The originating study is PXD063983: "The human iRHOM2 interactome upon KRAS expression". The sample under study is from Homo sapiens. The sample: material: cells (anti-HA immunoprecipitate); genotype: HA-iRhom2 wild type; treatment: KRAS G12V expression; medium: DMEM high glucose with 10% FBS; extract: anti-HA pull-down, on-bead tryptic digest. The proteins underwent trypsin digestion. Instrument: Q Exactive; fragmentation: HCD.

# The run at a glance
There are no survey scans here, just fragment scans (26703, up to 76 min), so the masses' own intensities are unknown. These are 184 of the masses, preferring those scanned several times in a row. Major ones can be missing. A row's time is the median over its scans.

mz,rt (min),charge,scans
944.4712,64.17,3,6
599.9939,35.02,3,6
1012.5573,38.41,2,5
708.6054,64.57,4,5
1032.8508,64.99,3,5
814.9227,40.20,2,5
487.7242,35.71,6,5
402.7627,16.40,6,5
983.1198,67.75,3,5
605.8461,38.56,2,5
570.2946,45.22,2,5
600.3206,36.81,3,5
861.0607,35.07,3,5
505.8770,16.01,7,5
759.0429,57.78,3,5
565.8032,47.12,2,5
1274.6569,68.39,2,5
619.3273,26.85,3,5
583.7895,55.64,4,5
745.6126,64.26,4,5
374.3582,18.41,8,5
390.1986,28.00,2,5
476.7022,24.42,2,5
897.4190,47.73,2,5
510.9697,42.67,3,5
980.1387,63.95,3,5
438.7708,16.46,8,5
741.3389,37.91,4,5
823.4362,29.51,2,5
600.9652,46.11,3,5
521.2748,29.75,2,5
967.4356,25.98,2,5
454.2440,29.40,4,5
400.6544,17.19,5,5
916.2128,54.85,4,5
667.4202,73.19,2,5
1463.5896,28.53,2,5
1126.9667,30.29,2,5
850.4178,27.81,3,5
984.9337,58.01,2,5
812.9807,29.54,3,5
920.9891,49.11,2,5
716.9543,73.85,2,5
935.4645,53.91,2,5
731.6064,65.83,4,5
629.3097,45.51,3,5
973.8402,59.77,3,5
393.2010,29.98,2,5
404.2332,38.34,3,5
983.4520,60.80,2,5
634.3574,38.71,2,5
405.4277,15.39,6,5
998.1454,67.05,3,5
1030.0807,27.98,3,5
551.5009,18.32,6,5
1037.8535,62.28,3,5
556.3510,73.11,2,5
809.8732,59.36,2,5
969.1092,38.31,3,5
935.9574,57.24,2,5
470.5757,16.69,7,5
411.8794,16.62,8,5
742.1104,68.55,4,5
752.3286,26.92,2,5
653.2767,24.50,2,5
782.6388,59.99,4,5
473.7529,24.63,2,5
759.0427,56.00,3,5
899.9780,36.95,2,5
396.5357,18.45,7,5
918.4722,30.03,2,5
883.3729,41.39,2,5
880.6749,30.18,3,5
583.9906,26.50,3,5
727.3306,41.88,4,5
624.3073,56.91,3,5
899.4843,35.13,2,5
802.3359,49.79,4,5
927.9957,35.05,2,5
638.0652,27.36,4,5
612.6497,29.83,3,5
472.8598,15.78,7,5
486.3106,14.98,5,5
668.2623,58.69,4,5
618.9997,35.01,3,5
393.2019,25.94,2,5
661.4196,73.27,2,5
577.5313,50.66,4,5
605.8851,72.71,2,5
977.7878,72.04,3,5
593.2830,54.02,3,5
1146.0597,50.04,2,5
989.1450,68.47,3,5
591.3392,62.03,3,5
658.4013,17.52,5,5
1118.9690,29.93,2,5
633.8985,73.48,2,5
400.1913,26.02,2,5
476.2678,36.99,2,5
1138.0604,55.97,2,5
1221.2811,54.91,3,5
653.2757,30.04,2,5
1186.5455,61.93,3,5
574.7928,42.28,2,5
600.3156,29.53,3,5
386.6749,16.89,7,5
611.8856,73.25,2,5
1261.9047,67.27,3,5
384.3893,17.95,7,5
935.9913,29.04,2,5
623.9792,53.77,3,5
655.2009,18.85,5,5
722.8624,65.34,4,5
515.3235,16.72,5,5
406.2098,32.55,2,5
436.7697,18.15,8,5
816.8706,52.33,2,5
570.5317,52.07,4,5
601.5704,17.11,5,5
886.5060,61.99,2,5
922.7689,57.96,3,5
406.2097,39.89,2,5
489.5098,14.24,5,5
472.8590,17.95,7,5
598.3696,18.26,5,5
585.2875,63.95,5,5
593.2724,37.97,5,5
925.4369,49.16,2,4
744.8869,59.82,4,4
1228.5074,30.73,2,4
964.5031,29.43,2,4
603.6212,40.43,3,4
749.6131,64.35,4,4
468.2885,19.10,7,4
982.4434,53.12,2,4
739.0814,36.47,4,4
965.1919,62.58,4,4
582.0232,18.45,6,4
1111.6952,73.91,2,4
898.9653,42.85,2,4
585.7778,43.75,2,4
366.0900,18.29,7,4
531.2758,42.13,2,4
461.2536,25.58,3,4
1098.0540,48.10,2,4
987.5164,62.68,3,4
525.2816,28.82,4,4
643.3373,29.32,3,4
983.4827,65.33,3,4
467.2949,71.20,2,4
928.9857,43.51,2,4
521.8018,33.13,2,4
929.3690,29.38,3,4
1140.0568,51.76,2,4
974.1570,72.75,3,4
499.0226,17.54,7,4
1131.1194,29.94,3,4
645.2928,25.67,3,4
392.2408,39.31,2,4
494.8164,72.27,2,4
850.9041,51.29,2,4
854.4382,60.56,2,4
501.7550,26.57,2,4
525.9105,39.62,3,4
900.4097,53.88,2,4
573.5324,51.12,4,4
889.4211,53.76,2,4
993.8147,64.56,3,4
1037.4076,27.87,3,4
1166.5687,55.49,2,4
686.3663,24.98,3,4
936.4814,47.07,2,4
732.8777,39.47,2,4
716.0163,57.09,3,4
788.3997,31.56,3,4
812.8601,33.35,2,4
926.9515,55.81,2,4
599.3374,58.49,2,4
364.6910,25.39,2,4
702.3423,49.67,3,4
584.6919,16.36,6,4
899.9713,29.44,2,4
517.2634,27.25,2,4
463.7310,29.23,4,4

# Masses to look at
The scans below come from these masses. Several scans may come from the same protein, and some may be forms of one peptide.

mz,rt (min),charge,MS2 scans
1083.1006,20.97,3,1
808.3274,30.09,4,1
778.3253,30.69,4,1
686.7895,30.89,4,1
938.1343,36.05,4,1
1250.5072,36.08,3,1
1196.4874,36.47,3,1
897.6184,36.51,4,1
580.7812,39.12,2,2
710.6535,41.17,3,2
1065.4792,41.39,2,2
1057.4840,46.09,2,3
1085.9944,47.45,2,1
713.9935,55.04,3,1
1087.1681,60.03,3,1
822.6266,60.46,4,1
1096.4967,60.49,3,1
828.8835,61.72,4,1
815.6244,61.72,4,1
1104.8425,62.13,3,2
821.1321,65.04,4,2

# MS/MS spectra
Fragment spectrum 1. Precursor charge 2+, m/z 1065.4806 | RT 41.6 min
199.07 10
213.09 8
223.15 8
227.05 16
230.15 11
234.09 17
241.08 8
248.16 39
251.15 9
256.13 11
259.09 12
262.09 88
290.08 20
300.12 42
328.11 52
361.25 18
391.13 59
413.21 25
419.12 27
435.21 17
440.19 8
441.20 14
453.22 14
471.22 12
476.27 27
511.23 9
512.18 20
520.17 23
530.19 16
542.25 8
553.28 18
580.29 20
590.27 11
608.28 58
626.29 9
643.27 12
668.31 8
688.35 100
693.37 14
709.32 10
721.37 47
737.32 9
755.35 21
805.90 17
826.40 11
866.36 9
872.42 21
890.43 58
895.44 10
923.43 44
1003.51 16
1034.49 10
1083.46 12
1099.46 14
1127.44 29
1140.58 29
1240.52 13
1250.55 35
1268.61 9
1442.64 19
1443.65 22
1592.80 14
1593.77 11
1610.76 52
Best match: TC(+57.02)EEPASSGAHIW(+15.99)PDDITK (strong, 90%)
Peak labels:
| m/z | ion |
|---|---|
| 213.09 | int. PD |
| 223.15 | int. HI-CO |
| 230.15 | y2-H2O |
| 234.09 | a2 |
| 241.08 | int. EE-H2O |
| 248.16 | y2 |
| 251.15 | int. HI |
| 256.13 | int. PAS |
| 259.09 | int. EE |
| 262.09 | b2 |
| 290.08 | int. C(+57.02)E |
| 328.11 | int. PDD |
| 361.25 | y3 |
| 391.13 | b3 |
| 419.12 | int. C(+57.02)EE |
| 441.20 | int. PDDI |
| 471.22 | int. PASSGA |
| 476.27 | y4 |
| 520.17 | b4 |
| 530.19 | int. W(+15.99)PDD |
| 542.25 | int. PDDIT |
| 688.35 | y6 |
| 805.90 | y15²⁺ |
| 872.42 | y7-H2O |
| 890.43 | y7 |
| 1003.51 | y8 |
| 1127.44 | b11 |
| 1140.58 | y9 |
| 1240.52 | b12 |
| 1268.61 | y11 |
| 1593.77 | y15-NH3 |
| 1610.76 | y15 |

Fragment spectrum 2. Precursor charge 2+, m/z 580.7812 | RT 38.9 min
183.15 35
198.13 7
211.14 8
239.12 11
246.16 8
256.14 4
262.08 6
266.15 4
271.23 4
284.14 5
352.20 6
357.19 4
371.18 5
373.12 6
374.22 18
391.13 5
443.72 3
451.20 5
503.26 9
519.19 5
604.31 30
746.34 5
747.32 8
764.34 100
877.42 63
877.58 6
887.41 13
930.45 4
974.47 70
Best match: WPIC(+57.02)TEQAR (very strong, 99%)
Peak labels:
| m/z | ion |
|---|---|
| 183.15 | int. PI-CO |
| 211.14 | int. PI |
| 246.16 | y2 |
| 256.14 | a2 |
| 262.08 | int. C(+57.02)T |
| 284.14 | b2 |
| 357.19 | y3-NH3 |
| 371.18 | int. PIC(+57.02) |
| 373.12 | int. C(+57.02)TE-H2O |
| 374.22 | y3 |
| 391.13 | int. C(+57.02)TE |
| 503.26 | y4 |
| 519.19 | int. C(+57.02)TEQ |
| 604.31 | y5 |
| 746.34 | y6-H2O |
| 747.32 | y6-NH3 |
| 764.34 | y6 |
| 877.42 | y7 |
| 974.47 | y8 |

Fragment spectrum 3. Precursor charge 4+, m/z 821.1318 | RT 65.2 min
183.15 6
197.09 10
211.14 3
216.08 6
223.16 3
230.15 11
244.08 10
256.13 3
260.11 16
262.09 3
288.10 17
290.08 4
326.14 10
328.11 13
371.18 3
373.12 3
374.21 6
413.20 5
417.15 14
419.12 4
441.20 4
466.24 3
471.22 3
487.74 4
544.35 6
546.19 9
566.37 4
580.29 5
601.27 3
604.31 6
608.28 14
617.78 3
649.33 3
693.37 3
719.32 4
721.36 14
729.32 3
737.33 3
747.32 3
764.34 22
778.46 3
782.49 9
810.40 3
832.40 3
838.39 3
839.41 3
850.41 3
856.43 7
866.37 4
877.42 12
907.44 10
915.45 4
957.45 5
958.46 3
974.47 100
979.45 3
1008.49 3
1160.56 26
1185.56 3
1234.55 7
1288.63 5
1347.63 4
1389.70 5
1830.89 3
Best match: (+26.02)-TC(+57.02)EEPASSGAHIWPDDITKWPIC(+57.02)TEQAR (weak, 40%)
Peak labels:
| m/z | ion |
|---|---|
| 183.15 | int. PI-CO |
| 211.14 | int. PI |
| 230.15 | int. TK |
| 244.08 | int. C(+57.02)T-H2O |
| 256.13 | int. PAS |
| 260.11 | a2 |
| 262.09 | int. C(+57.02)T |
| 288.10 | b2 |
| 290.08 | int. C(+57.02)E |
| 328.11 | int. PDD |
| 371.18 | int. PIC(+57.02) |
| 374.21 | y3 |
| 417.15 | b3 |
| 419.12 | int. C(+57.02)EE |
| 441.20 | int. PDDI |
| 471.22 | int. PASSGA |
| 487.74 | y8²⁺ |
| 546.19 | b4 |
| 601.27 | int. PIC(+57.02)TE |
| 604.31 | y5 |
| 729.32 | int. PIC(+57.02)TEQ |
| 747.32 | y6-NH3 |
| 764.34 | y6 |
| 877.42 | y7 |
| 915.45 | y15²⁺ |
| 957.45 | y8-NH3 |
| 974.47 | y8 |
| 1008.49 | y16²⁺ |
| 1160.56 | y9 |
| 1389.70 | y11 |

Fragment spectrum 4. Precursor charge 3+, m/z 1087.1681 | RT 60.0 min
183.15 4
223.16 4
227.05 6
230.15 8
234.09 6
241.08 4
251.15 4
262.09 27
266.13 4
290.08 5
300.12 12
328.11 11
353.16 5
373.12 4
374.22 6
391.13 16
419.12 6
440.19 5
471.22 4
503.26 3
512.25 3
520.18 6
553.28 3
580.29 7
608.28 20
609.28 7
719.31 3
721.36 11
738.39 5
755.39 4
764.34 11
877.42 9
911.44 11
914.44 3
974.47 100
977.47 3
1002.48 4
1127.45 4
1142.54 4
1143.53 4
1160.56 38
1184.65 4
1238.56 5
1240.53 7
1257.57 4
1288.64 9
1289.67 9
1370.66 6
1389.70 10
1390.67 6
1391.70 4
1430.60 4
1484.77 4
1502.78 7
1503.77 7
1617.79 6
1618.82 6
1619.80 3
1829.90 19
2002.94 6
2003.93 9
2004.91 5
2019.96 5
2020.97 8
Relative to scan 2, the neutral mass is about 2098.93 Da heavier. Recurring here: that scan's y3, y4, y6, y7 and y8.
Best match: TC(+57.02)EEPASSGAHIW(+3.99)PDDITKWPIC(+57.02)TEQAR (strong, 90%)
Peak labels:
| m/z | ion |
|---|---|
| 223.16 | int. HI-CO |
| 230.15 | int. TK |
| 234.09 | a2 |
| 251.15 | int. HI |
| 262.09 | b2 |
| 266.13 | int. GAH |
| 290.08 | int. C(+57.02)E |
| 328.11 | int. PDD |
| 353.16 | int. SGAH |
| 373.12 | b3-H2O |
| 374.22 | y3 |
| 391.13 | b3 |
| 419.12 | int. C(+57.02)EE |
| 471.22 | int. PASSGA |
| 503.26 | y4 |
| 520.18 | b4 |
| 764.34 | y6 |
| 877.42 | y7 |
| 974.47 | y8 |
| 1127.45 | b11 |
| 1142.54 | y9-H2O |
| 1143.53 | b20²⁺ |
| 1160.56 | y9 |
| 1240.53 | b12 |
| 1288.64 | y10 |
| 1370.66 | y24²⁺ |
| 1389.70 | y11 |
| 1430.60 | b13 |
| 1484.77 | y12-H2O |
| 1502.78 | y12 |
| 1503.77 | y12+i |
| 1829.90 | y15 |
| 2002.94 | y16-NH3 |
| 2003.93 | y16-NH3+i |
| 2019.96 | y16 |
| 2020.97 | y16+i |

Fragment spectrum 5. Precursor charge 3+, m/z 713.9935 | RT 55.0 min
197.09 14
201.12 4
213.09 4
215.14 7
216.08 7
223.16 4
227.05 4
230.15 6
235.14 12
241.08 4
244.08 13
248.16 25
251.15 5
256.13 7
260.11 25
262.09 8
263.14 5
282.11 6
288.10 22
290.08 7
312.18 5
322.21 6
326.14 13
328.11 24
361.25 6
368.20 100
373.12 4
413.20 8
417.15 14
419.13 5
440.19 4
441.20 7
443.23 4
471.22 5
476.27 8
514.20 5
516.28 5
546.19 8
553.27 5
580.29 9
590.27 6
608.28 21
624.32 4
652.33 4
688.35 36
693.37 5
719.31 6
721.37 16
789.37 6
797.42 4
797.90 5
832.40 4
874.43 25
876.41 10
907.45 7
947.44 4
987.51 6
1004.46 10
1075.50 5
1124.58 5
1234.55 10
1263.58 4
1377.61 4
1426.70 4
Compared with scan 1, this peptide measures about 10.01 Da heavier. Shared peaks include scan 1's y2, y3, y4 and y6.
Best match: (+26.02)-TC(+57.02)EEPASSGAHIWPDDITK (strong, 90%)
Peak labels:
| m/z | ion |
|---|---|
| 230.15 | y2-H2O |
| 248.16 | y2 |
| 256.13 | int. PAS |
| 260.11 | a2 |
| 288.10 | b2 |
| 328.11 | int. PDD |
| 361.25 | y3 |
| 417.15 | b3 |
| 419.13 | int. C(+57.02)EE |
| 441.20 | int. PDDI |
| 471.22 | int. PASSGA |
| 476.27 | y4 |
| 546.19 | b4 |
| 688.35 | y6 |
| 797.90 | y15²⁺ |
| 874.43 | y7 |
| 987.51 | y8 |
| 1124.58 | y9 |
| 1426.70 | y13 |

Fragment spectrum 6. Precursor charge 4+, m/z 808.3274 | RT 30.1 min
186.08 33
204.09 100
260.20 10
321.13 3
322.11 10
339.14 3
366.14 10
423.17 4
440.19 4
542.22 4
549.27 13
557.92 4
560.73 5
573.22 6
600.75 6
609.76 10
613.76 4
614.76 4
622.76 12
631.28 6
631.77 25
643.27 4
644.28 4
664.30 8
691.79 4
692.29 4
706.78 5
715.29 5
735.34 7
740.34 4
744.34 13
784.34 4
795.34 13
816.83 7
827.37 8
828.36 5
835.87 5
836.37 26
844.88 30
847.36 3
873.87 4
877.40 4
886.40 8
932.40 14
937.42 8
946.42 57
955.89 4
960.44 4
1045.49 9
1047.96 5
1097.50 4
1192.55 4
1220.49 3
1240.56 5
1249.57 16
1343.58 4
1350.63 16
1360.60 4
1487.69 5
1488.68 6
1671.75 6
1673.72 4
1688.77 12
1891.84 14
Best match: SN(+1540.53)HTGFLHMDC(+57.02)EIK picked at isotope +1 (strong, 90%)
Peak labels:
| m/z | ion |
|---|---|
| 186.08 | oxonium HexNAc-H2O |
| 204.09 | oxonium HexNAc |
| 260.20 | y2 |
| 321.13 | b3-H2O |
| 322.11 | b3-NH3 |
| 339.14 | b3 |
| 366.14 | oxonium HexHexNAc |
| 423.17 | b4-NH3 |
| 440.19 | b4 |
| 549.27 | y4 |
| 631.28 | Y1³⁺ |
| 644.28 | b6 |
| 664.30 | y5 |
| 706.78 | b12-NH3²⁺ |
| 715.29 | b12²⁺ |
| 735.34 | y12-H2O²⁺ |
| 740.34 | b7-NH3 |
| 744.34 | y12²⁺ |
| 795.34 | y6 |
| 844.88 | Y0²⁺ |
| 877.40 | b8-NH3 |
| 932.40 | y7 |
| 946.42 | Y1²⁺ |
| 1045.49 | y8 |
| 1047.96 | Y2²⁺ |
| 1192.55 | y9 |
| 1249.57 | y10 |
| 1350.63 | y11 |
| 1487.69 | y12 |
| 1688.77 | Y0 |
| 1891.84 | Y1 |

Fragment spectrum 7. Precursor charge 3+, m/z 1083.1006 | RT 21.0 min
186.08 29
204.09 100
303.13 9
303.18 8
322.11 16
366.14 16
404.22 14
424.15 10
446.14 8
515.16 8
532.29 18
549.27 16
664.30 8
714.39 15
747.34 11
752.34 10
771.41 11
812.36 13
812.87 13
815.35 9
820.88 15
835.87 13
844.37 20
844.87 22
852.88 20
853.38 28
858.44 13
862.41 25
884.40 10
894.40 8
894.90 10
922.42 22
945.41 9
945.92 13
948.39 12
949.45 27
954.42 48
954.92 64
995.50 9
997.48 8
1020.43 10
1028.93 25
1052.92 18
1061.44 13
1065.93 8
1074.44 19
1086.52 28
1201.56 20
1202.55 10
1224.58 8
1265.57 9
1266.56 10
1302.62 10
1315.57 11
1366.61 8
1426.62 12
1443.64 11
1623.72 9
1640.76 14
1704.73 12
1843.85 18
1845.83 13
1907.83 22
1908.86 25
Best match: SN(+1540.53)HTGFLHM(+15.99)DC(+57.02)EIK picked at isotope +2 (strong, 90%)
Peak labels:
| m/z | ion |
|---|---|
| 186.08 | oxonium HexNAc-H2O |
| 204.09 | oxonium HexNAc |
| 322.11 | b3-NH3 |
| 366.14 | oxonium HexHexNAc |
| 549.27 | y4 |
| 664.30 | y5 |
| 752.34 | y12²⁺ |
| 852.88 | Y0²⁺ |
| 853.38 | Y0²⁺+i |
| 884.40 | y7-CH4SO |
| 948.39 | y7 |
| 954.42 | Y1²⁺ |
| 954.92 | Y1²⁺+i |
| 997.48 | y8-CH4SO |
| 1201.56 | y10-CH4SO |
| 1265.57 | y10 |
| 1266.56 | y10+i |
| 1302.62 | y11-CH4SO |
| 1366.61 | y11 |
| 1704.73 | Y0 |
| 1907.83 | Y1 |

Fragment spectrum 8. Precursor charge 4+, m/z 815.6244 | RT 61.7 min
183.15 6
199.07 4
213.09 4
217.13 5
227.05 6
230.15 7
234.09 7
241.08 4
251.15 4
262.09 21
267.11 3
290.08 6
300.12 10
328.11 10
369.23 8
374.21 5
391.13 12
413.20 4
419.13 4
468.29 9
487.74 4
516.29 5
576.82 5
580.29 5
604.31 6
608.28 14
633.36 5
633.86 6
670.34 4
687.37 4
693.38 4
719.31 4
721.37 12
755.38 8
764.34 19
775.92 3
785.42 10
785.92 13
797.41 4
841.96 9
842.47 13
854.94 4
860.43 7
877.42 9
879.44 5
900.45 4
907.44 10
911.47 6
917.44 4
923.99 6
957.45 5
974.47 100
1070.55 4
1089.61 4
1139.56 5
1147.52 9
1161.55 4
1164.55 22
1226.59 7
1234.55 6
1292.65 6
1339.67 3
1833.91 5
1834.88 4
Best match: TC(+57.02)EEPASSGAHIWPDDITKW(+3.99)PIC(+57.02)TEQAR (weak, 40%)
Peak labels:
| m/z | ion |
|---|---|
| 213.09 | int. PD |
| 230.15 | int. TK |
| 234.09 | a2 |
| 251.15 | int. HI |
| 262.09 | b2 |
| 290.08 | int. C(+57.02)E |
| 328.11 | int. PDD |
| 374.21 | y3 |
| 391.13 | b3 |
| 419.13 | int. C(+57.02)EE |
| 487.74 | y8²⁺ |
| 604.31 | y5 |
| 670.34 | int. PDDITK |
| 764.34 | y6 |
| 877.42 | y7 |
| 917.44 | y15²⁺ |
| 957.45 | y8-NH3 |
| 974.47 | y8 |
| 1147.52 | y9-NH3 |
| 1164.55 | y9 |
| 1292.65 | y10 |

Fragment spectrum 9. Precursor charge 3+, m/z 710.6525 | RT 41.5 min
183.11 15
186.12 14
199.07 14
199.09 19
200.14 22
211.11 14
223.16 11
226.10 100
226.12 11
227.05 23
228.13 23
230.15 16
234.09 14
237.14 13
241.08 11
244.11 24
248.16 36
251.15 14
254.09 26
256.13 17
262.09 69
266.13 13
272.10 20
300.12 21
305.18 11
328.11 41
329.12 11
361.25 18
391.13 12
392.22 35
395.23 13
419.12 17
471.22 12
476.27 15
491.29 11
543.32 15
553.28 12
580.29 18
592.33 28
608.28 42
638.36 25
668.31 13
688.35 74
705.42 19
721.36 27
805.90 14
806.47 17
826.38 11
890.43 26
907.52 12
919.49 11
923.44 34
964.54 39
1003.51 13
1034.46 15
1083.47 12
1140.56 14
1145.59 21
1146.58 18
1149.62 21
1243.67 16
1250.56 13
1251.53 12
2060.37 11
The same neutral mass as scan 1, in a different charge state and at about the same time. Shared peaks include that scan's y2, y3, y4, y6, y7, y8, y9 and y15²⁺.
Best match: TC(+57.02)EEPASSGAHIW(+15.99)PDDITK (strong, 90%)
Peak labels:
| m/z | ion |
|---|---|
| 230.15 | y2-H2O |
| 234.09 | a2 |
| 248.16 | y2 |
| 256.13 | int. PAS |
| 262.09 | b2 |
| 266.13 | int. GAH |
| 328.11 | int. PDD |
| 361.25 | y3 |
| 391.13 | b3 |
| 419.12 | int. C(+57.02)EE |
| 471.22 | int. PASSGA |
| 476.27 | y4 |
| 688.35 | y6 |
| 805.90 | y15²⁺ |
| 890.43 | y7 |
| 1003.51 | y8 |
| 1140.56 | y9 |

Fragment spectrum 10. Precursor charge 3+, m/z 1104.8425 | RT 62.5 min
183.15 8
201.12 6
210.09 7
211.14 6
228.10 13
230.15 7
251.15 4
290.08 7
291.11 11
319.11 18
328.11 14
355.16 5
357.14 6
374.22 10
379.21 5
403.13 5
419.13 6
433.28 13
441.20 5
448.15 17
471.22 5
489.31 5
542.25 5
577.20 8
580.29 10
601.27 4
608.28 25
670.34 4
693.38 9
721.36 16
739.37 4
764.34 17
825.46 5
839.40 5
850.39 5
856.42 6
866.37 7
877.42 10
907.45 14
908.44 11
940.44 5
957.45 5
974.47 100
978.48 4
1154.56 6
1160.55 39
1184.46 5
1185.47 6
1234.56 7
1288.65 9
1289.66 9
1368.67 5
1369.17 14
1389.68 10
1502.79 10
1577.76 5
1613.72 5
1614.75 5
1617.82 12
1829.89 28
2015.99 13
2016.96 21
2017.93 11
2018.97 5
Against scan 4, this peptide measures about 53.02 Da heavier. The peaks in common include scan 4's y3, y6, y7, y8, y9, y10, y12 and y15.
Best match: (+57.02)-TC(+57.02)EEPASSGAHIWPDDITKWPIC(+57.02)TEQAR (strong, 90%)
Peak labels:
| m/z | ion |
|---|---|
| 183.15 | int. PI-CO |
| 211.14 | int. PI |
| 230.15 | int. TK |
| 251.15 | int. HI |
| 290.08 | int. C(+57.02)E |
| 291.11 | a2 |
| 319.11 | b2 |
| 328.11 | int. PDD |
| 374.22 | y3 |
| 379.21 | int. GAHI |
| 419.13 | int. C(+57.02)EE |
| 441.20 | int. PDDI |
| 448.15 | b3 |
| 471.22 | int. PASSGA |
| 542.25 | int. PDDIT |
| 577.20 | b4 |
| 601.27 | int. PIC(+57.02)TE |
| 670.34 | int. PDDITK |
| 764.34 | y6 |
| 877.42 | y7 |
| 957.45 | y8-NH3 |
| 974.47 | y8 |
| 1160.55 | y9 |
| 1184.46 | b11 |
| 1185.47 | b11+i |
| 1288.65 | y10 |
| 1289.66 | y10+i |
| 1368.67 | y24²⁺ |
| 1369.17 | y24²⁺+i |
| 1502.79 | y12 |
| 1617.82 | y13 |
| 1829.89 | y15 |
| 2015.99 | y16 |

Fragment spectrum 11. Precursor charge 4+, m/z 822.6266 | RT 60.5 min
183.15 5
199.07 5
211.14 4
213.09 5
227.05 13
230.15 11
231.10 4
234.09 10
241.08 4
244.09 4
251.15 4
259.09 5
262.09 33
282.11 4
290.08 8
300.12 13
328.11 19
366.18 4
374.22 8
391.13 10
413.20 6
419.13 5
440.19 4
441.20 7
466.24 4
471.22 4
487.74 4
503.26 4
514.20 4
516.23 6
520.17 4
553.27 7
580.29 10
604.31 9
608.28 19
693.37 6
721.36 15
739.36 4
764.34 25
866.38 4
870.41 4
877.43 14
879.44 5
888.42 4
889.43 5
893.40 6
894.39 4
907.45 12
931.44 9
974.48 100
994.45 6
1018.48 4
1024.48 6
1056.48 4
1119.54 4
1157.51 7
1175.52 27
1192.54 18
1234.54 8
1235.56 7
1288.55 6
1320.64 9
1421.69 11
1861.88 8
Against scan 10, this peptide measures about 25.03 Da lighter. Shared peaks include that scan's y3, y6, y7 and y8.
Best match: TC(+57.02)EEPASSGAHIWPDDITKW(+31.99)PIC(+57.02)TEQAR (strong, 90%)
Peak labels:
| m/z | ion |
|---|---|
| 183.15 | int. PI-CO |
| 211.14 | int. PI |
| 213.09 | int. PD |
| 230.15 | int. TK |
| 231.10 | int. TE |
| 234.09 | a2 |
| 241.08 | int. EE-H2O |
| 251.15 | int. HI |
| 259.09 | int. EE |
| 262.09 | b2 |
| 290.08 | int. C(+57.02)E |
| 328.11 | int. PDD |
| 374.22 | y3 |
| 391.13 | b3 |
| 419.13 | int. C(+57.02)EE |
| 441.20 | int. PDDI |
| 471.22 | int. PASSGA |
| 487.74 | y8²⁺ |
| 503.26 | y4 |
| 514.20 | int. WPDD |
| 520.17 | b4 |
| 604.31 | y5 |
| 764.34 | y6 |
| 877.43 | y7 |
| 931.44 | y15²⁺ |
| 974.48 | y8 |
| 1024.48 | y16²⁺ |
| 1157.51 | b20²⁺ |
| 1175.52 | y9-NH3 |
| 1192.54 | y9 |
| 1320.64 | y10 |
| 1421.69 | y11 |
| 1861.88 | y15 |

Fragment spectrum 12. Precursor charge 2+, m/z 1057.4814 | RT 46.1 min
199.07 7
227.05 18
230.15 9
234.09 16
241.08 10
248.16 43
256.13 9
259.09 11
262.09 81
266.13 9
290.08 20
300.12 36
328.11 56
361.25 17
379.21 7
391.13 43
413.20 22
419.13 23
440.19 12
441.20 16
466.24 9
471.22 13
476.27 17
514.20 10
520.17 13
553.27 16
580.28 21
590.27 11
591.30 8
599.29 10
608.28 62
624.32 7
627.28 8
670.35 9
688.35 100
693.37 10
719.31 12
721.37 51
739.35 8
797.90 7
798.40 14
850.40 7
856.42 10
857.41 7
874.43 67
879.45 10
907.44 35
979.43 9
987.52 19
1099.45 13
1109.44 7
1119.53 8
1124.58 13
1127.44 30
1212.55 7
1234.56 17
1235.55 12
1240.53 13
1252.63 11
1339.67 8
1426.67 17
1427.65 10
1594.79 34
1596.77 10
Relative to scan 9, this peptide measures about 15.99 Da lighter. Shared peaks include scan 9's b2, b3, y2, y3, y4 and y6. Shifted by that mass, divided by the ion's charge: that scan's y7 to 874.43, y8 to 987.52, y9 to 1124.58, y15²⁺ to 797.90.
Best match: TC(+57.02)EEPASSGAHIWPDDITK (very strong, 99%)
Peak labels:
| m/z | ion |
|---|---|
| 230.15 | y2-H2O |
| 234.09 | a2 |
| 241.08 | int. EE-H2O |
| 248.16 | y2 |
| 256.13 | int. PAS |
| 259.09 | int. EE |
| 262.09 | b2 |
| 266.13 | int. GAH |
| 290.08 | int. C(+57.02)E |
| 328.11 | int. PDD |
| 361.25 | y3 |
| 379.21 | int. GAHI |
| 391.13 | b3 |
| 419.13 | int. C(+57.02)EE |
| 441.20 | int. PDDI |
| 471.22 | int. PASSGA |
| 476.27 | y4 |
| 514.20 | int. WPDD |
| 520.17 | b4 |
| 591.30 | y5 |
| 688.35 | y6 |
| 797.90 | y15²⁺ |
| 856.42 | y7-H2O |
| 857.41 | y7-NH3 |
| 874.43 | y7 |
| 987.52 | y8 |
| 1099.45 | a11 |
| 1109.44 | b11-H2O |
| 1124.58 | y9 |
| 1127.44 | b11 |
| 1240.53 | b12 |
| 1252.63 | y11 |
| 1339.67 | y12 |
| 1594.79 | y15 |

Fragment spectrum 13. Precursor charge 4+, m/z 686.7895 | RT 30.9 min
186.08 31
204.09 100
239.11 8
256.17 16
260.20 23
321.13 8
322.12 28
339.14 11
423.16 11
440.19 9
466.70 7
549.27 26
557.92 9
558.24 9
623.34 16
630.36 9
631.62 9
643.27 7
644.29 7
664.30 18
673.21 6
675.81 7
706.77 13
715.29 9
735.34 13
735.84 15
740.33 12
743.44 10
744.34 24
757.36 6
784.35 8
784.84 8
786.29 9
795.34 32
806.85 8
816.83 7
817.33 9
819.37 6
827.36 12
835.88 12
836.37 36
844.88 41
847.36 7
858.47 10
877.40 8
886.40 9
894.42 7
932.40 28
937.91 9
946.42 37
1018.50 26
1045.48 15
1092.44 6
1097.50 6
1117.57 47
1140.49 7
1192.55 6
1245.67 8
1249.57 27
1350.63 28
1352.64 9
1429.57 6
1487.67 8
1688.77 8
Best match: SN(+1054.37)HTGFLHMDC(+57.02)EIK picked at isotope +1 (strong, 90%)
Peak labels:
| m/z | ion |
|---|---|
| 186.08 | oxonium HexNAc-H2O |
| 204.09 | oxonium HexNAc |
| 239.11 | int. HT |
| 260.20 | y2 |
| 321.13 | b3-H2O |
| 322.12 | b3-NH3 |
| 339.14 | b3 |
| 423.16 | b4-NH3 |
| 440.19 | b4 |
| 466.70 | y7²⁺ |
| 549.27 | y4 |
| 644.29 | b6 |
| 664.30 | y5 |
| 675.81 | y11²⁺ |
| 706.77 | b12-NH3²⁺ |
| 715.29 | b12²⁺ |
| 735.34 | y12-H2O²⁺ |
| 735.84 | y12-H2O²⁺+i |
| 740.33 | b7-NH3 |
| 744.34 | y12²⁺ |
| 757.36 | b7 |
| 795.34 | y6 |
| 844.88 | Y0²⁺ |
| 877.40 | b8-NH3 |
| 894.42 | b8 |
| 932.40 | y7 |
| 946.42 | Y1²⁺ |
| 1045.48 | y8 |
| 1140.49 | b10 |
| 1192.55 | y9 |
| 1249.57 | y10 |
| 1350.63 | y11 |
| 1429.57 | b12 |
| 1487.67 | y12 |
| 1688.77 | Y0 |

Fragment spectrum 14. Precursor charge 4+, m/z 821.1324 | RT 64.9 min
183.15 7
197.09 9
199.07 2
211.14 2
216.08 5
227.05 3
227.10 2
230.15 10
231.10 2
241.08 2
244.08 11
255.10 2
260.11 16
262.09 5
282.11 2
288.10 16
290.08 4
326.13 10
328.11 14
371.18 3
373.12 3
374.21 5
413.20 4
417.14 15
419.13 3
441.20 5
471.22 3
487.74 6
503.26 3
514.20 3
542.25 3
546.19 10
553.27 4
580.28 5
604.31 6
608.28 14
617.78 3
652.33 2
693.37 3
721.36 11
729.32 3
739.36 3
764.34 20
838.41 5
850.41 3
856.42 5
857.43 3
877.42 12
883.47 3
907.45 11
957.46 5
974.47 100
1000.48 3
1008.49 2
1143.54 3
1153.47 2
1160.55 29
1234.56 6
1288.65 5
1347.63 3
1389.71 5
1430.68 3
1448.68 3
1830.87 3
Relative to scan 10, the neutral mass is about 31.01 Da lighter. Shared peaks include that scan's y3, y6, y7, y8, y9 and y10. Moved by the same mass: that scan's b2 to 288.10, b3 to 417.14, b4 to 546.19.
Best match: (+26.02)-TC(+57.02)EEPASSGAHIWPDDITKWPIC(+57.02)TEQAR (strong, 85%)
Peak labels:
| m/z | ion |
|---|---|
| 183.15 | int. PI-CO |
| 211.14 | int. PI |
| 227.10 | int. EP |
| 230.15 | int. TK |
| 231.10 | int. TE |
| 244.08 | int. C(+57.02)T-H2O |
| 260.11 | a2 |
| 262.09 | int. C(+57.02)T |
| 288.10 | b2 |
| 290.08 | int. C(+57.02)E |
| 328.11 | int. PDD |
| 371.18 | int. PIC(+57.02) |
| 374.21 | y3 |
| 417.14 | b3 |
| 419.13 | int. C(+57.02)EE |
| 441.20 | int. PDDI |
| 471.22 | int. PASSGA |
| 487.74 | y8²⁺ |
| 503.26 | y4 |
| 514.20 | int. WPDD |
| 542.25 | int. PDDIT |
| 546.19 | b4 |
| 604.31 | y5 |
| 729.32 | int. PIC(+57.02)TEQ |
| 764.34 | y6 |
| 877.42 | y7 |
| 974.47 | y8 |
| 1008.49 | y16²⁺ |
| 1160.55 | y9 |
| 1288.65 | y10 |
| 1389.71 | y11 |

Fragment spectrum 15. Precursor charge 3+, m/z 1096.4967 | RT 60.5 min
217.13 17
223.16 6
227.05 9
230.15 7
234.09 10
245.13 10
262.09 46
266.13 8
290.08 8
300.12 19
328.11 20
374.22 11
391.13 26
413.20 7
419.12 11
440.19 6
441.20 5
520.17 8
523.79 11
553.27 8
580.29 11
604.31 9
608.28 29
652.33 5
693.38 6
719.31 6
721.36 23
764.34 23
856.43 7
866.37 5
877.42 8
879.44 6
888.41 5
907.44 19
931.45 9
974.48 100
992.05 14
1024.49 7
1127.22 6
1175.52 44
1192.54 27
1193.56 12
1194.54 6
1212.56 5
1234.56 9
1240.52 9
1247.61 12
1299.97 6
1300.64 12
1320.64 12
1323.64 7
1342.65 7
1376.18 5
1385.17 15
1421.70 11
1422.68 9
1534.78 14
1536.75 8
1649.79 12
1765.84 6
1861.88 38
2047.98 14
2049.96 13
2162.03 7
Same neutral mass as scan 11, in a different charge state and at about the same time. The peaks in common include that scan's y7, y8, y9, y10, y11, y15, y15²⁺ and y16²⁺.
Best match: TC(+57.02)EEPASSGAHIWPDDITKW(+31.99)PIC(+57.02)TEQAR (strong, 90%)
Peak labels:
| m/z | ion |
|---|---|
| 230.15 | int. TK |
| 234.09 | a2 |
| 262.09 | b2 |
| 266.13 | int. GAH |
| 290.08 | int. C(+57.02)E |
| 328.11 | int. PDD |
| 374.22 | y3 |
| 391.13 | b3 |
| 419.12 | int. C(+57.02)EE |
| 520.17 | b4 |
| 604.31 | y5 |
| 764.34 | y6 |
| 877.42 | y7 |
| 931.45 | y15²⁺ |
| 974.48 | y8 |
| 1024.49 | y16²⁺ |
| 1175.52 | y9-NH3 |
| 1192.54 | y9 |
| 1240.52 | b12 |
| 1300.64 | y22²⁺ |
| 1320.64 | y10 |
| 1421.70 | y11 |
| 1534.78 | y12 |
| 1649.79 | y13 |
| 1861.88 | y15 |
| 2047.98 | y16 |

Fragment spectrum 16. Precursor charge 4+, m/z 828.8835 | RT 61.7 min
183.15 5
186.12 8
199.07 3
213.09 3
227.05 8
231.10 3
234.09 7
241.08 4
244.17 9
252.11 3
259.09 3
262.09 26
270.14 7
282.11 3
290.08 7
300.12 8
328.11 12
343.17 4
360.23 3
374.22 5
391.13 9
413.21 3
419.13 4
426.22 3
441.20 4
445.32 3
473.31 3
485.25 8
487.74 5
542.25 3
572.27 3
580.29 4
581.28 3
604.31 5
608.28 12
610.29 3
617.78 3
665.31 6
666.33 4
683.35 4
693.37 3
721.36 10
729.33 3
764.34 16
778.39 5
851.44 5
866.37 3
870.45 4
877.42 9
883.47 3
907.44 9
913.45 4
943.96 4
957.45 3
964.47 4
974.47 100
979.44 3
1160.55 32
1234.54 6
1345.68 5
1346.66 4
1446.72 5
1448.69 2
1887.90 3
Best match: TC(+57.02)EEPASSGAHIWPDDITK(+57.02)WPIC(+57.02)TEQAR (weak, 40%)
Peak labels:
| m/z | ion |
|---|---|
| 213.09 | int. PD |
| 231.10 | int. TE |
| 234.09 | a2 |
| 241.08 | int. EE-H2O |
| 259.09 | int. EE |
| 262.09 | b2 |
| 290.08 | int. C(+57.02)E |
| 328.11 | int. PDD |
| 374.22 | y3 |
| 391.13 | b3 |
| 419.13 | int. C(+57.02)EE |
| 441.20 | int. PDDI |
| 485.25 | y4-H2O |
| 487.74 | y8²⁺ |
| 542.25 | int. PDDIT |
| 572.27 | y9-NH3²⁺ |
| 604.31 | y5 |
| 729.33 | int. PIC(+57.02)TEQ |
| 764.34 | y6 |
| 877.42 | y7 |
| 943.96 | y15²⁺ |
| 957.45 | y8-NH3 |
| 974.47 | y8 |
| 1160.55 | y9 |
| 1345.68 | y10 |
| 1446.72 | y11 |

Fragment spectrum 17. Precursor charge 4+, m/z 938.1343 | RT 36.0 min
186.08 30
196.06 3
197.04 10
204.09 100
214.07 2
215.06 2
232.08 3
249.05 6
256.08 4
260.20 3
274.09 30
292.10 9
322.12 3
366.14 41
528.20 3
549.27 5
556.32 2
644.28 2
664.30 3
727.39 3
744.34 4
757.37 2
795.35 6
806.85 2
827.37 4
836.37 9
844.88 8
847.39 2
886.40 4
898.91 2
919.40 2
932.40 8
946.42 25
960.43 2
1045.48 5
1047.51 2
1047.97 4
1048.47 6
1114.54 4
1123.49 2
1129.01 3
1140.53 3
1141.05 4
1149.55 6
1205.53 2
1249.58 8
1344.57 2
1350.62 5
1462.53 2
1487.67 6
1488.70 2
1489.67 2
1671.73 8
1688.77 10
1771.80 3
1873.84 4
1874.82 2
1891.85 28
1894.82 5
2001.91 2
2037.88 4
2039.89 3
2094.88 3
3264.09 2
Best match: SN(+2059.73)HTGFLHMDC(+57.02)EIK picked at isotope +1 (strong, 90%)
Peak labels:
| m/z | ion |
|---|---|
| 186.08 | oxonium HexNAc-H2O |
| 204.09 | oxonium HexNAc |
| 260.20 | y2 |
| 274.09 | oxonium NeuAc-H2O |
| 292.10 | oxonium NeuAc |
| 322.12 | b3-NH3 |
| 366.14 | oxonium HexHexNAc |
| 528.20 | oxonium Hex2HexNAc |
| 549.27 | y4 |
| 644.28 | b6 |
| 664.30 | y5 |
| 744.34 | y12²⁺ |
| 757.37 | b7 |
| 795.35 | y6 |
| 844.88 | Y0²⁺ |
| 932.40 | y7 |
| 946.42 | Y1²⁺ |
| 1045.48 | y8 |
| 1047.97 | Y2²⁺ |
| 1048.47 | Y2²⁺+i |
| 1129.01 | Y3²⁺ |
| 1249.58 | y10 |
| 1350.62 | y11 |
| 1487.67 | y12 |
| 1688.77 | Y0 |
| 1891.85 | Y1 |
| 2037.88 | Y1+Fuc |
| 2094.88 | Y2 |

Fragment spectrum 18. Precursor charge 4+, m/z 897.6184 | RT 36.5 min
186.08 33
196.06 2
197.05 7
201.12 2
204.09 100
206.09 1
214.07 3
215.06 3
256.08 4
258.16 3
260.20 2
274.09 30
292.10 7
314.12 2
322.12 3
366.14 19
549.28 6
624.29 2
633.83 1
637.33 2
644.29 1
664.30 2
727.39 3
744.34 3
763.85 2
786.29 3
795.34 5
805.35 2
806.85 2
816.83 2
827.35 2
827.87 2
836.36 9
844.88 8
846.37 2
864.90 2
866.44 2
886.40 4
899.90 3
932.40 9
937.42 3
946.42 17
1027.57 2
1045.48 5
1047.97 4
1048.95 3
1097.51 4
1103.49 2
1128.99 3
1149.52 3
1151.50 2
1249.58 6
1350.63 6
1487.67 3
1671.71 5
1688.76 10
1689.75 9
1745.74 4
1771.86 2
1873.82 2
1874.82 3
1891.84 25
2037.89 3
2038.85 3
Best match: SN(+1897.68)HTGFLHMDC(+57.02)EIK picked at isotope +1 (strong, 90%)
Peak labels:
| m/z | ion |
|---|---|
| 186.08 | oxonium HexNAc-H2O |
| 204.09 | oxonium HexNAc |
| 260.20 | y2 |
| 274.09 | oxonium NeuAc-H2O |
| 292.10 | oxonium NeuAc |
| 322.12 | b3-NH3 |
| 366.14 | oxonium HexHexNAc |
| 549.28 | y4 |
| 664.30 | y5 |
| 744.34 | y12²⁺ |
| 795.34 | y6 |
| 844.88 | Y0²⁺ |
| 932.40 | y7 |
| 946.42 | Y1²⁺ |
| 1045.48 | y8 |
| 1047.97 | Y2²⁺ |
| 1128.99 | Y3²⁺ |
| 1249.58 | y10 |
| 1350.63 | y11 |
| 1487.67 | y12 |
| 1688.76 | Y0 |
| 1891.84 | Y1 |
| 2037.89 | Y1+Fuc |

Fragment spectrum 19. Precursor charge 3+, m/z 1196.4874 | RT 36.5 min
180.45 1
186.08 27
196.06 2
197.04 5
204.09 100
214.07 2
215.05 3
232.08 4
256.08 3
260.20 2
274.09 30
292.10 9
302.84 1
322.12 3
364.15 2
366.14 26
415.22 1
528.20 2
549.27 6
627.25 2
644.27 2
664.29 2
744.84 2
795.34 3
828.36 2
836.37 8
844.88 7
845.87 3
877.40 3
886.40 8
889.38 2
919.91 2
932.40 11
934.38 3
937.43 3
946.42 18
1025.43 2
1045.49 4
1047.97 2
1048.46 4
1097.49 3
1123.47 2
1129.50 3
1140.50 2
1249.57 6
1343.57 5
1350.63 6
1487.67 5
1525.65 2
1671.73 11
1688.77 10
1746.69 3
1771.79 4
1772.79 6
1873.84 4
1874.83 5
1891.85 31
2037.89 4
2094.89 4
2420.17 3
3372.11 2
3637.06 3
Best match: SN(+1897.68)HTGFLHMDC(+57.02)EIK picked at isotope +1 (strong, 90%)
Peak labels:
| m/z | ion |
|---|---|
| 186.08 | oxonium HexNAc-H2O |
| 204.09 | oxonium HexNAc |
| 260.20 | y2 |
| 274.09 | oxonium NeuAc-H2O |
| 292.10 | oxonium NeuAc |
| 322.12 | b3-NH3 |
| 366.14 | oxonium HexHexNAc |
| 528.20 | oxonium Hex2HexNAc |
| 549.27 | y4 |
| 627.25 | b6-NH3 |
| 644.27 | b6 |
| 664.29 | y5 |
| 795.34 | y6 |
| 844.88 | Y0²⁺ |
| 877.40 | b8-NH3 |
| 932.40 | y7 |
| 946.42 | Y1²⁺ |
| 1045.49 | y8 |
| 1047.97 | Y2²⁺ |
| 1123.47 | b10-NH3 |
| 1140.50 | b10 |
| 1249.57 | y10 |
| 1350.63 | y11 |
| 1487.67 | y12 |
| 1688.77 | Y0 |
| 1891.85 | Y1 |
| 2037.89 | Y1+Fuc |
| 2094.89 | Y2 |

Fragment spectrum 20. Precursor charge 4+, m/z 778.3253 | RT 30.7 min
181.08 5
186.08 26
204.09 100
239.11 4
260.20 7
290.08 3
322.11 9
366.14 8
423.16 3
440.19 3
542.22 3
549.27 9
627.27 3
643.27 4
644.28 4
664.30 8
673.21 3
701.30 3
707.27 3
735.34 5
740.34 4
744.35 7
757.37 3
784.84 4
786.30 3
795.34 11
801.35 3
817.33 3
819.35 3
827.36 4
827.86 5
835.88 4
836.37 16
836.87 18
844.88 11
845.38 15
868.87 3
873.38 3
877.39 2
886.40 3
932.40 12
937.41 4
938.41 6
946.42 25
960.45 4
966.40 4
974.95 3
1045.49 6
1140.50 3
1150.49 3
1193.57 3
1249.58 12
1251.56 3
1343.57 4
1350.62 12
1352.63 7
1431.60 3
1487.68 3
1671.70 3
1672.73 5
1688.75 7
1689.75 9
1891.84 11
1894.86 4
Best match: SN(+1419.50)HTGFLHMDC(+57.02)EIK picked at isotope +2 (strong, 90%)
Peak labels:
| m/z | ion |
|---|---|
| 186.08 | oxonium HexNAc-H2O |
| 204.09 | oxonium HexNAc |
| 239.11 | int. HT |
| 260.20 | y2 |
| 290.08 | int. C(+57.02)E |
| 322.11 | b3-NH3 |
| 366.14 | oxonium HexHexNAc |
| 423.16 | b4-NH3 |
| 440.19 | b4 |
| 549.27 | y4 |
| 644.28 | b6 |
| 664.30 | y5 |
| 735.34 | y12-H2O²⁺ |
| 740.34 | b7-NH3 |
| 744.35 | y12²⁺ |
| 757.37 | b7 |
| 795.34 | y6 |
| 844.88 | Y0²⁺ |
| 845.38 | Y0²⁺+i |
| 877.39 | b8-NH3 |
| 932.40 | y7 |
| 946.42 | Y1²⁺ |
| 1045.49 | y8 |
| 1140.50 | b10 |
| 1249.58 | y10 |
| 1350.62 | y11 |
| 1487.68 | y12 |
| 1688.75 | Y0 |
| 1689.75 | Y0+i |
| 1891.84 | Y1 |

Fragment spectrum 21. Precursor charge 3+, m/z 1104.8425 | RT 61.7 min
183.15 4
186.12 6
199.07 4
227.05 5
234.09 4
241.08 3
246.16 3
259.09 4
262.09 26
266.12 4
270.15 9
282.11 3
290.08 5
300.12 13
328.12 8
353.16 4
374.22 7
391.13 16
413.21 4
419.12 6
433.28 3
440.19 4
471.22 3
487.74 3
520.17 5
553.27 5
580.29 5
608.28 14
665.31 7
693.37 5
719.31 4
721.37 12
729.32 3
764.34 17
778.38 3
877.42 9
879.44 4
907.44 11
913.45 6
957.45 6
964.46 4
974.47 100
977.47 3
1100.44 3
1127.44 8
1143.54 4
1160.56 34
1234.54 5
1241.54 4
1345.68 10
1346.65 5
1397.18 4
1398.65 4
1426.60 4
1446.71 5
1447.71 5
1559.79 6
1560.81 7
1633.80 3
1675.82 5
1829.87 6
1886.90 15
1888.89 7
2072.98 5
Same precursor as scan 10. A modification may sit on another residue here, which would move the fragments between the two sites. Recurring here: scan 10's y3, y6, y7, y8 and y9.
Best match: TC(+57.02)EEPASSGAHIWPDDITK(+57.02)WPIC(+57.02)TEQAR (strong, 90%)
Peak labels:
| m/z | ion |
|---|---|
| 234.09 | a2 |
| 241.08 | int. EE-H2O |
| 246.16 | y2 |
| 259.09 | int. EE |
| 262.09 | b2 |
| 266.12 | int. GAH |
| 290.08 | int. C(+57.02)E |
| 328.12 | int. PDD |
| 353.16 | int. SGAH |
| 374.22 | y3 |
| 391.13 | b3 |
| 419.12 | int. C(+57.02)EE |
| 471.22 | int. PASSGA |
| 487.74 | y8²⁺ |
| 520.17 | b4 |
| 729.32 | int. PIC(+57.02)TEQ |
| 764.34 | y6 |
| 877.42 | y7 |
| 957.45 | y8-NH3 |
| 974.47 | y8 |
| 1127.44 | b11 |
| 1143.54 | y9-NH3 |
| 1160.56 | y9 |
| 1345.68 | y10 |
| 1397.18 | y24²⁺ |
| 1426.60 | b13 |
| 1446.71 | y11 |
| 1447.71 | y11+i |
| 1559.79 | y12 |
| 1886.90 | y15 |
| 2072.98 | y16 |

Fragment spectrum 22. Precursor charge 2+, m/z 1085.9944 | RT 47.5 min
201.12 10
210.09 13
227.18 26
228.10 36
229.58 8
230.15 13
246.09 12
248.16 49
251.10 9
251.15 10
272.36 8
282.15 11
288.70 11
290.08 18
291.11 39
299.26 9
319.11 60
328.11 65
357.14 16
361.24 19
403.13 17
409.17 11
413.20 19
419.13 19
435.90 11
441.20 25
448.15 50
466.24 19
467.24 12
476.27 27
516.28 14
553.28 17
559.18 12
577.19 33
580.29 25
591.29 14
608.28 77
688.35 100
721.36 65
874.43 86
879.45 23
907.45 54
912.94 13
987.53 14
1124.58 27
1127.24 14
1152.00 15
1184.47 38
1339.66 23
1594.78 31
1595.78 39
Against scan 12, this peptide measures about 57.03 Da heavier. The peaks in common include that scan's y4, y5, y6, y7, y8, y9, y12 and y15. Shifted by that mass: that scan's b2 to 319.11, b3 to 448.15, b4 to 577.19, b11 to 1184.47.
Best match: (+57.02)-TC(+57.02)EEPASSGAHIWPDDITK (strong, 85%)
Peak labels:
| m/z | ion |
|---|---|
| 230.15 | y2-H2O |
| 248.16 | y2 |
| 251.15 | int. HI |
| 290.08 | int. C(+57.02)E |
| 291.11 | a2 |
| 319.11 | b2 |
| 328.11 | int. PDD |
| 361.24 | y3 |
| 419.13 | int. C(+57.02)EE |
| 441.20 | int. PDDI |
| 448.15 | b3 |
| 476.27 | y4 |
| 559.18 | b4-H2O |
| 577.19 | b4 |
| 591.29 | y5 |
| 688.35 | y6 |
| 874.43 | y7 |
| 987.53 | y8 |
| 1124.58 | y9 |
| 1184.47 | b11 |
| 1339.66 | y12 |
| 1594.78 | y15 |
| 1595.78 | y15+i |

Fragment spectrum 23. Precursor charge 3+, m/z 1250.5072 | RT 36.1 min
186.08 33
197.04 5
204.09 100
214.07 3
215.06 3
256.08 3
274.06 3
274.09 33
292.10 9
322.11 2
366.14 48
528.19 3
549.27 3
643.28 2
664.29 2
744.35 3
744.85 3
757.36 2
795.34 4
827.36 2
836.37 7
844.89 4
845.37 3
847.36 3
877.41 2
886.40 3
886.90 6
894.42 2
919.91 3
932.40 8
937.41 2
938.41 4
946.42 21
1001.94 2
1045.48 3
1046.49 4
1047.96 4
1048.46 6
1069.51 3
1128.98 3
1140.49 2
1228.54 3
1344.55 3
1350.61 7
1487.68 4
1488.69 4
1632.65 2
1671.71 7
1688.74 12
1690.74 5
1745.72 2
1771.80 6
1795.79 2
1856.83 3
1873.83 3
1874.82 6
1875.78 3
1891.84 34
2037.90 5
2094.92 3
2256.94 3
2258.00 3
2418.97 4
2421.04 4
Best match: SN(+2059.73)HTGFLHMDC(+57.02)EIK picked at isotope +1 (strong, 90%)
Peak labels:
| m/z | ion |
|---|---|
| 186.08 | oxonium HexNAc-H2O |
| 204.09 | oxonium HexNAc |
| 274.09 | oxonium NeuAc-H2O |
| 292.10 | oxonium NeuAc |
| 322.11 | b3-NH3 |
| 366.14 | oxonium HexHexNAc |
| 528.19 | oxonium Hex2HexNAc |
| 549.27 | y4 |
| 664.29 | y5 |
| 744.35 | y12²⁺ |
| 757.36 | b7 |
| 795.34 | y6 |
| 844.89 | Y0²⁺ |
| 877.41 | b8-NH3 |
| 894.42 | b8 |
| 932.40 | y7 |
| 946.42 | Y1²⁺ |
| 1045.48 | y8 |
| 1046.49 | y8+i |
| 1047.96 | Y2²⁺ |
| 1048.46 | Y2²⁺+i |
| 1128.98 | Y3²⁺ |
| 1140.49 | b10 |
| 1350.61 | y11 |
| 1487.68 | y12 |
| 1488.69 | y12+i |
| 1688.74 | Y0 |
| 1891.84 | Y1 |
| 2037.90 | Y1+Fuc |
| 2094.92 | Y2 |
| 2256.94 | Y3 |

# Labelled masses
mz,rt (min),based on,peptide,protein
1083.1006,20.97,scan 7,SN(+1540.53)HTGFLHM(+15.99)DC(+57.02)EIK picked at isotope +2,RHBDF2
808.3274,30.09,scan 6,SN(+1540.53)HTGFLHMDC(+57.02)EIK picked at isotope +1,RHBDF2
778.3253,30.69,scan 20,SN(+1419.50)HTGFLHMDC(+57.02)EIK picked at isotope +2,RHBDF2
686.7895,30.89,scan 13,SN(+1054.37)HTGFLHMDC(+57.02)EIK picked at isotope +1,RHBDF2
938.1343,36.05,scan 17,SN(+2059.73)HTGFLHMDC(+57.02)EIK picked at isotope +1,RHBDF2
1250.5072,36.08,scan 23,SN(+2059.73)HTGFLHMDC(+57.02)EIK picked at isotope +1,RHBDF2
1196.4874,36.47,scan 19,SN(+1897.68)HTGFLHMDC(+57.02)EIK picked at isotope +1,RHBDF2
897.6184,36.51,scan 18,SN(+1897.68)HTGFLHMDC(+57.02)EIK picked at isotope +1,RHBDF2
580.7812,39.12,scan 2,WPIC(+57.02)TEQAR,RHBDF2
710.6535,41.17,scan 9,TC(+57.02)EEPASSGAHIW(+15.99)PDDITK,RHBDF2
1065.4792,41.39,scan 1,TC(+57.02)EEPASSGAHIW(+15.99)PDDITK,RHBDF2
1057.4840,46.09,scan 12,TC(+57.02)EEPASSGAHIWPDDITK,RHBDF2
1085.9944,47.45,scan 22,(+57.02)-TC(+57.02)EEPASSGAHIWPDDITK,RHBDF2
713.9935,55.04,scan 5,(+26.02)-TC(+57.02)EEPASSGAHIWPDDITK,RHBDF2
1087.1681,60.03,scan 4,TC(+57.02)EEPASSGAHIW(+3.99)PDDITKWPIC(+57.02)TEQAR,RHBDF2
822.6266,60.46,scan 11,TC(+57.02)EEPASSGAHIWPDDITKW(+31.99)PIC(+57.02)TEQAR,RHBDF2
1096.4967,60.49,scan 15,TC(+57.02)EEPASSGAHIWPDDITKW(+31.99)PIC(+57.02)TEQAR,RHBDF2
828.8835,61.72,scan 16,TC(+57.02)EEPASSGAHIWPDDITK(+57.02)WPIC(+57.02)TEQAR (only a guess),"RHBDF2, if the peptide is right"
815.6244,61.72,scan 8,TC(+57.02)EEPASSGAHIWPDDITKW(+3.99)PIC(+57.02)TEQAR (only a guess),"RHBDF2, if the peptide is right"
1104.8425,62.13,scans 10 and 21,TC(+57.02)EEPASSGAHIWPDDITK(+57.02)WPIC(+57.02)TEQAR,RHBDF2
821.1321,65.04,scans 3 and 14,(+26.02)-TC(+57.02)EEPASSGAHIWPDDITKWPIC(+57.02)TEQAR,RHBDF2

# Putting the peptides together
- Scans 1, 2, 4, 5, 6, 7, 9, 10, 11, 12, 13, 14, 15, 17, 18, 19, 20, 21, 22 and 23: 4 peptides of Inactive rhomboid protein 2 (RHBDF2, Q6PJF5). These scans cover residues 555-596 of its 856 residues. Scans 3, 8 and 16 may belong here too.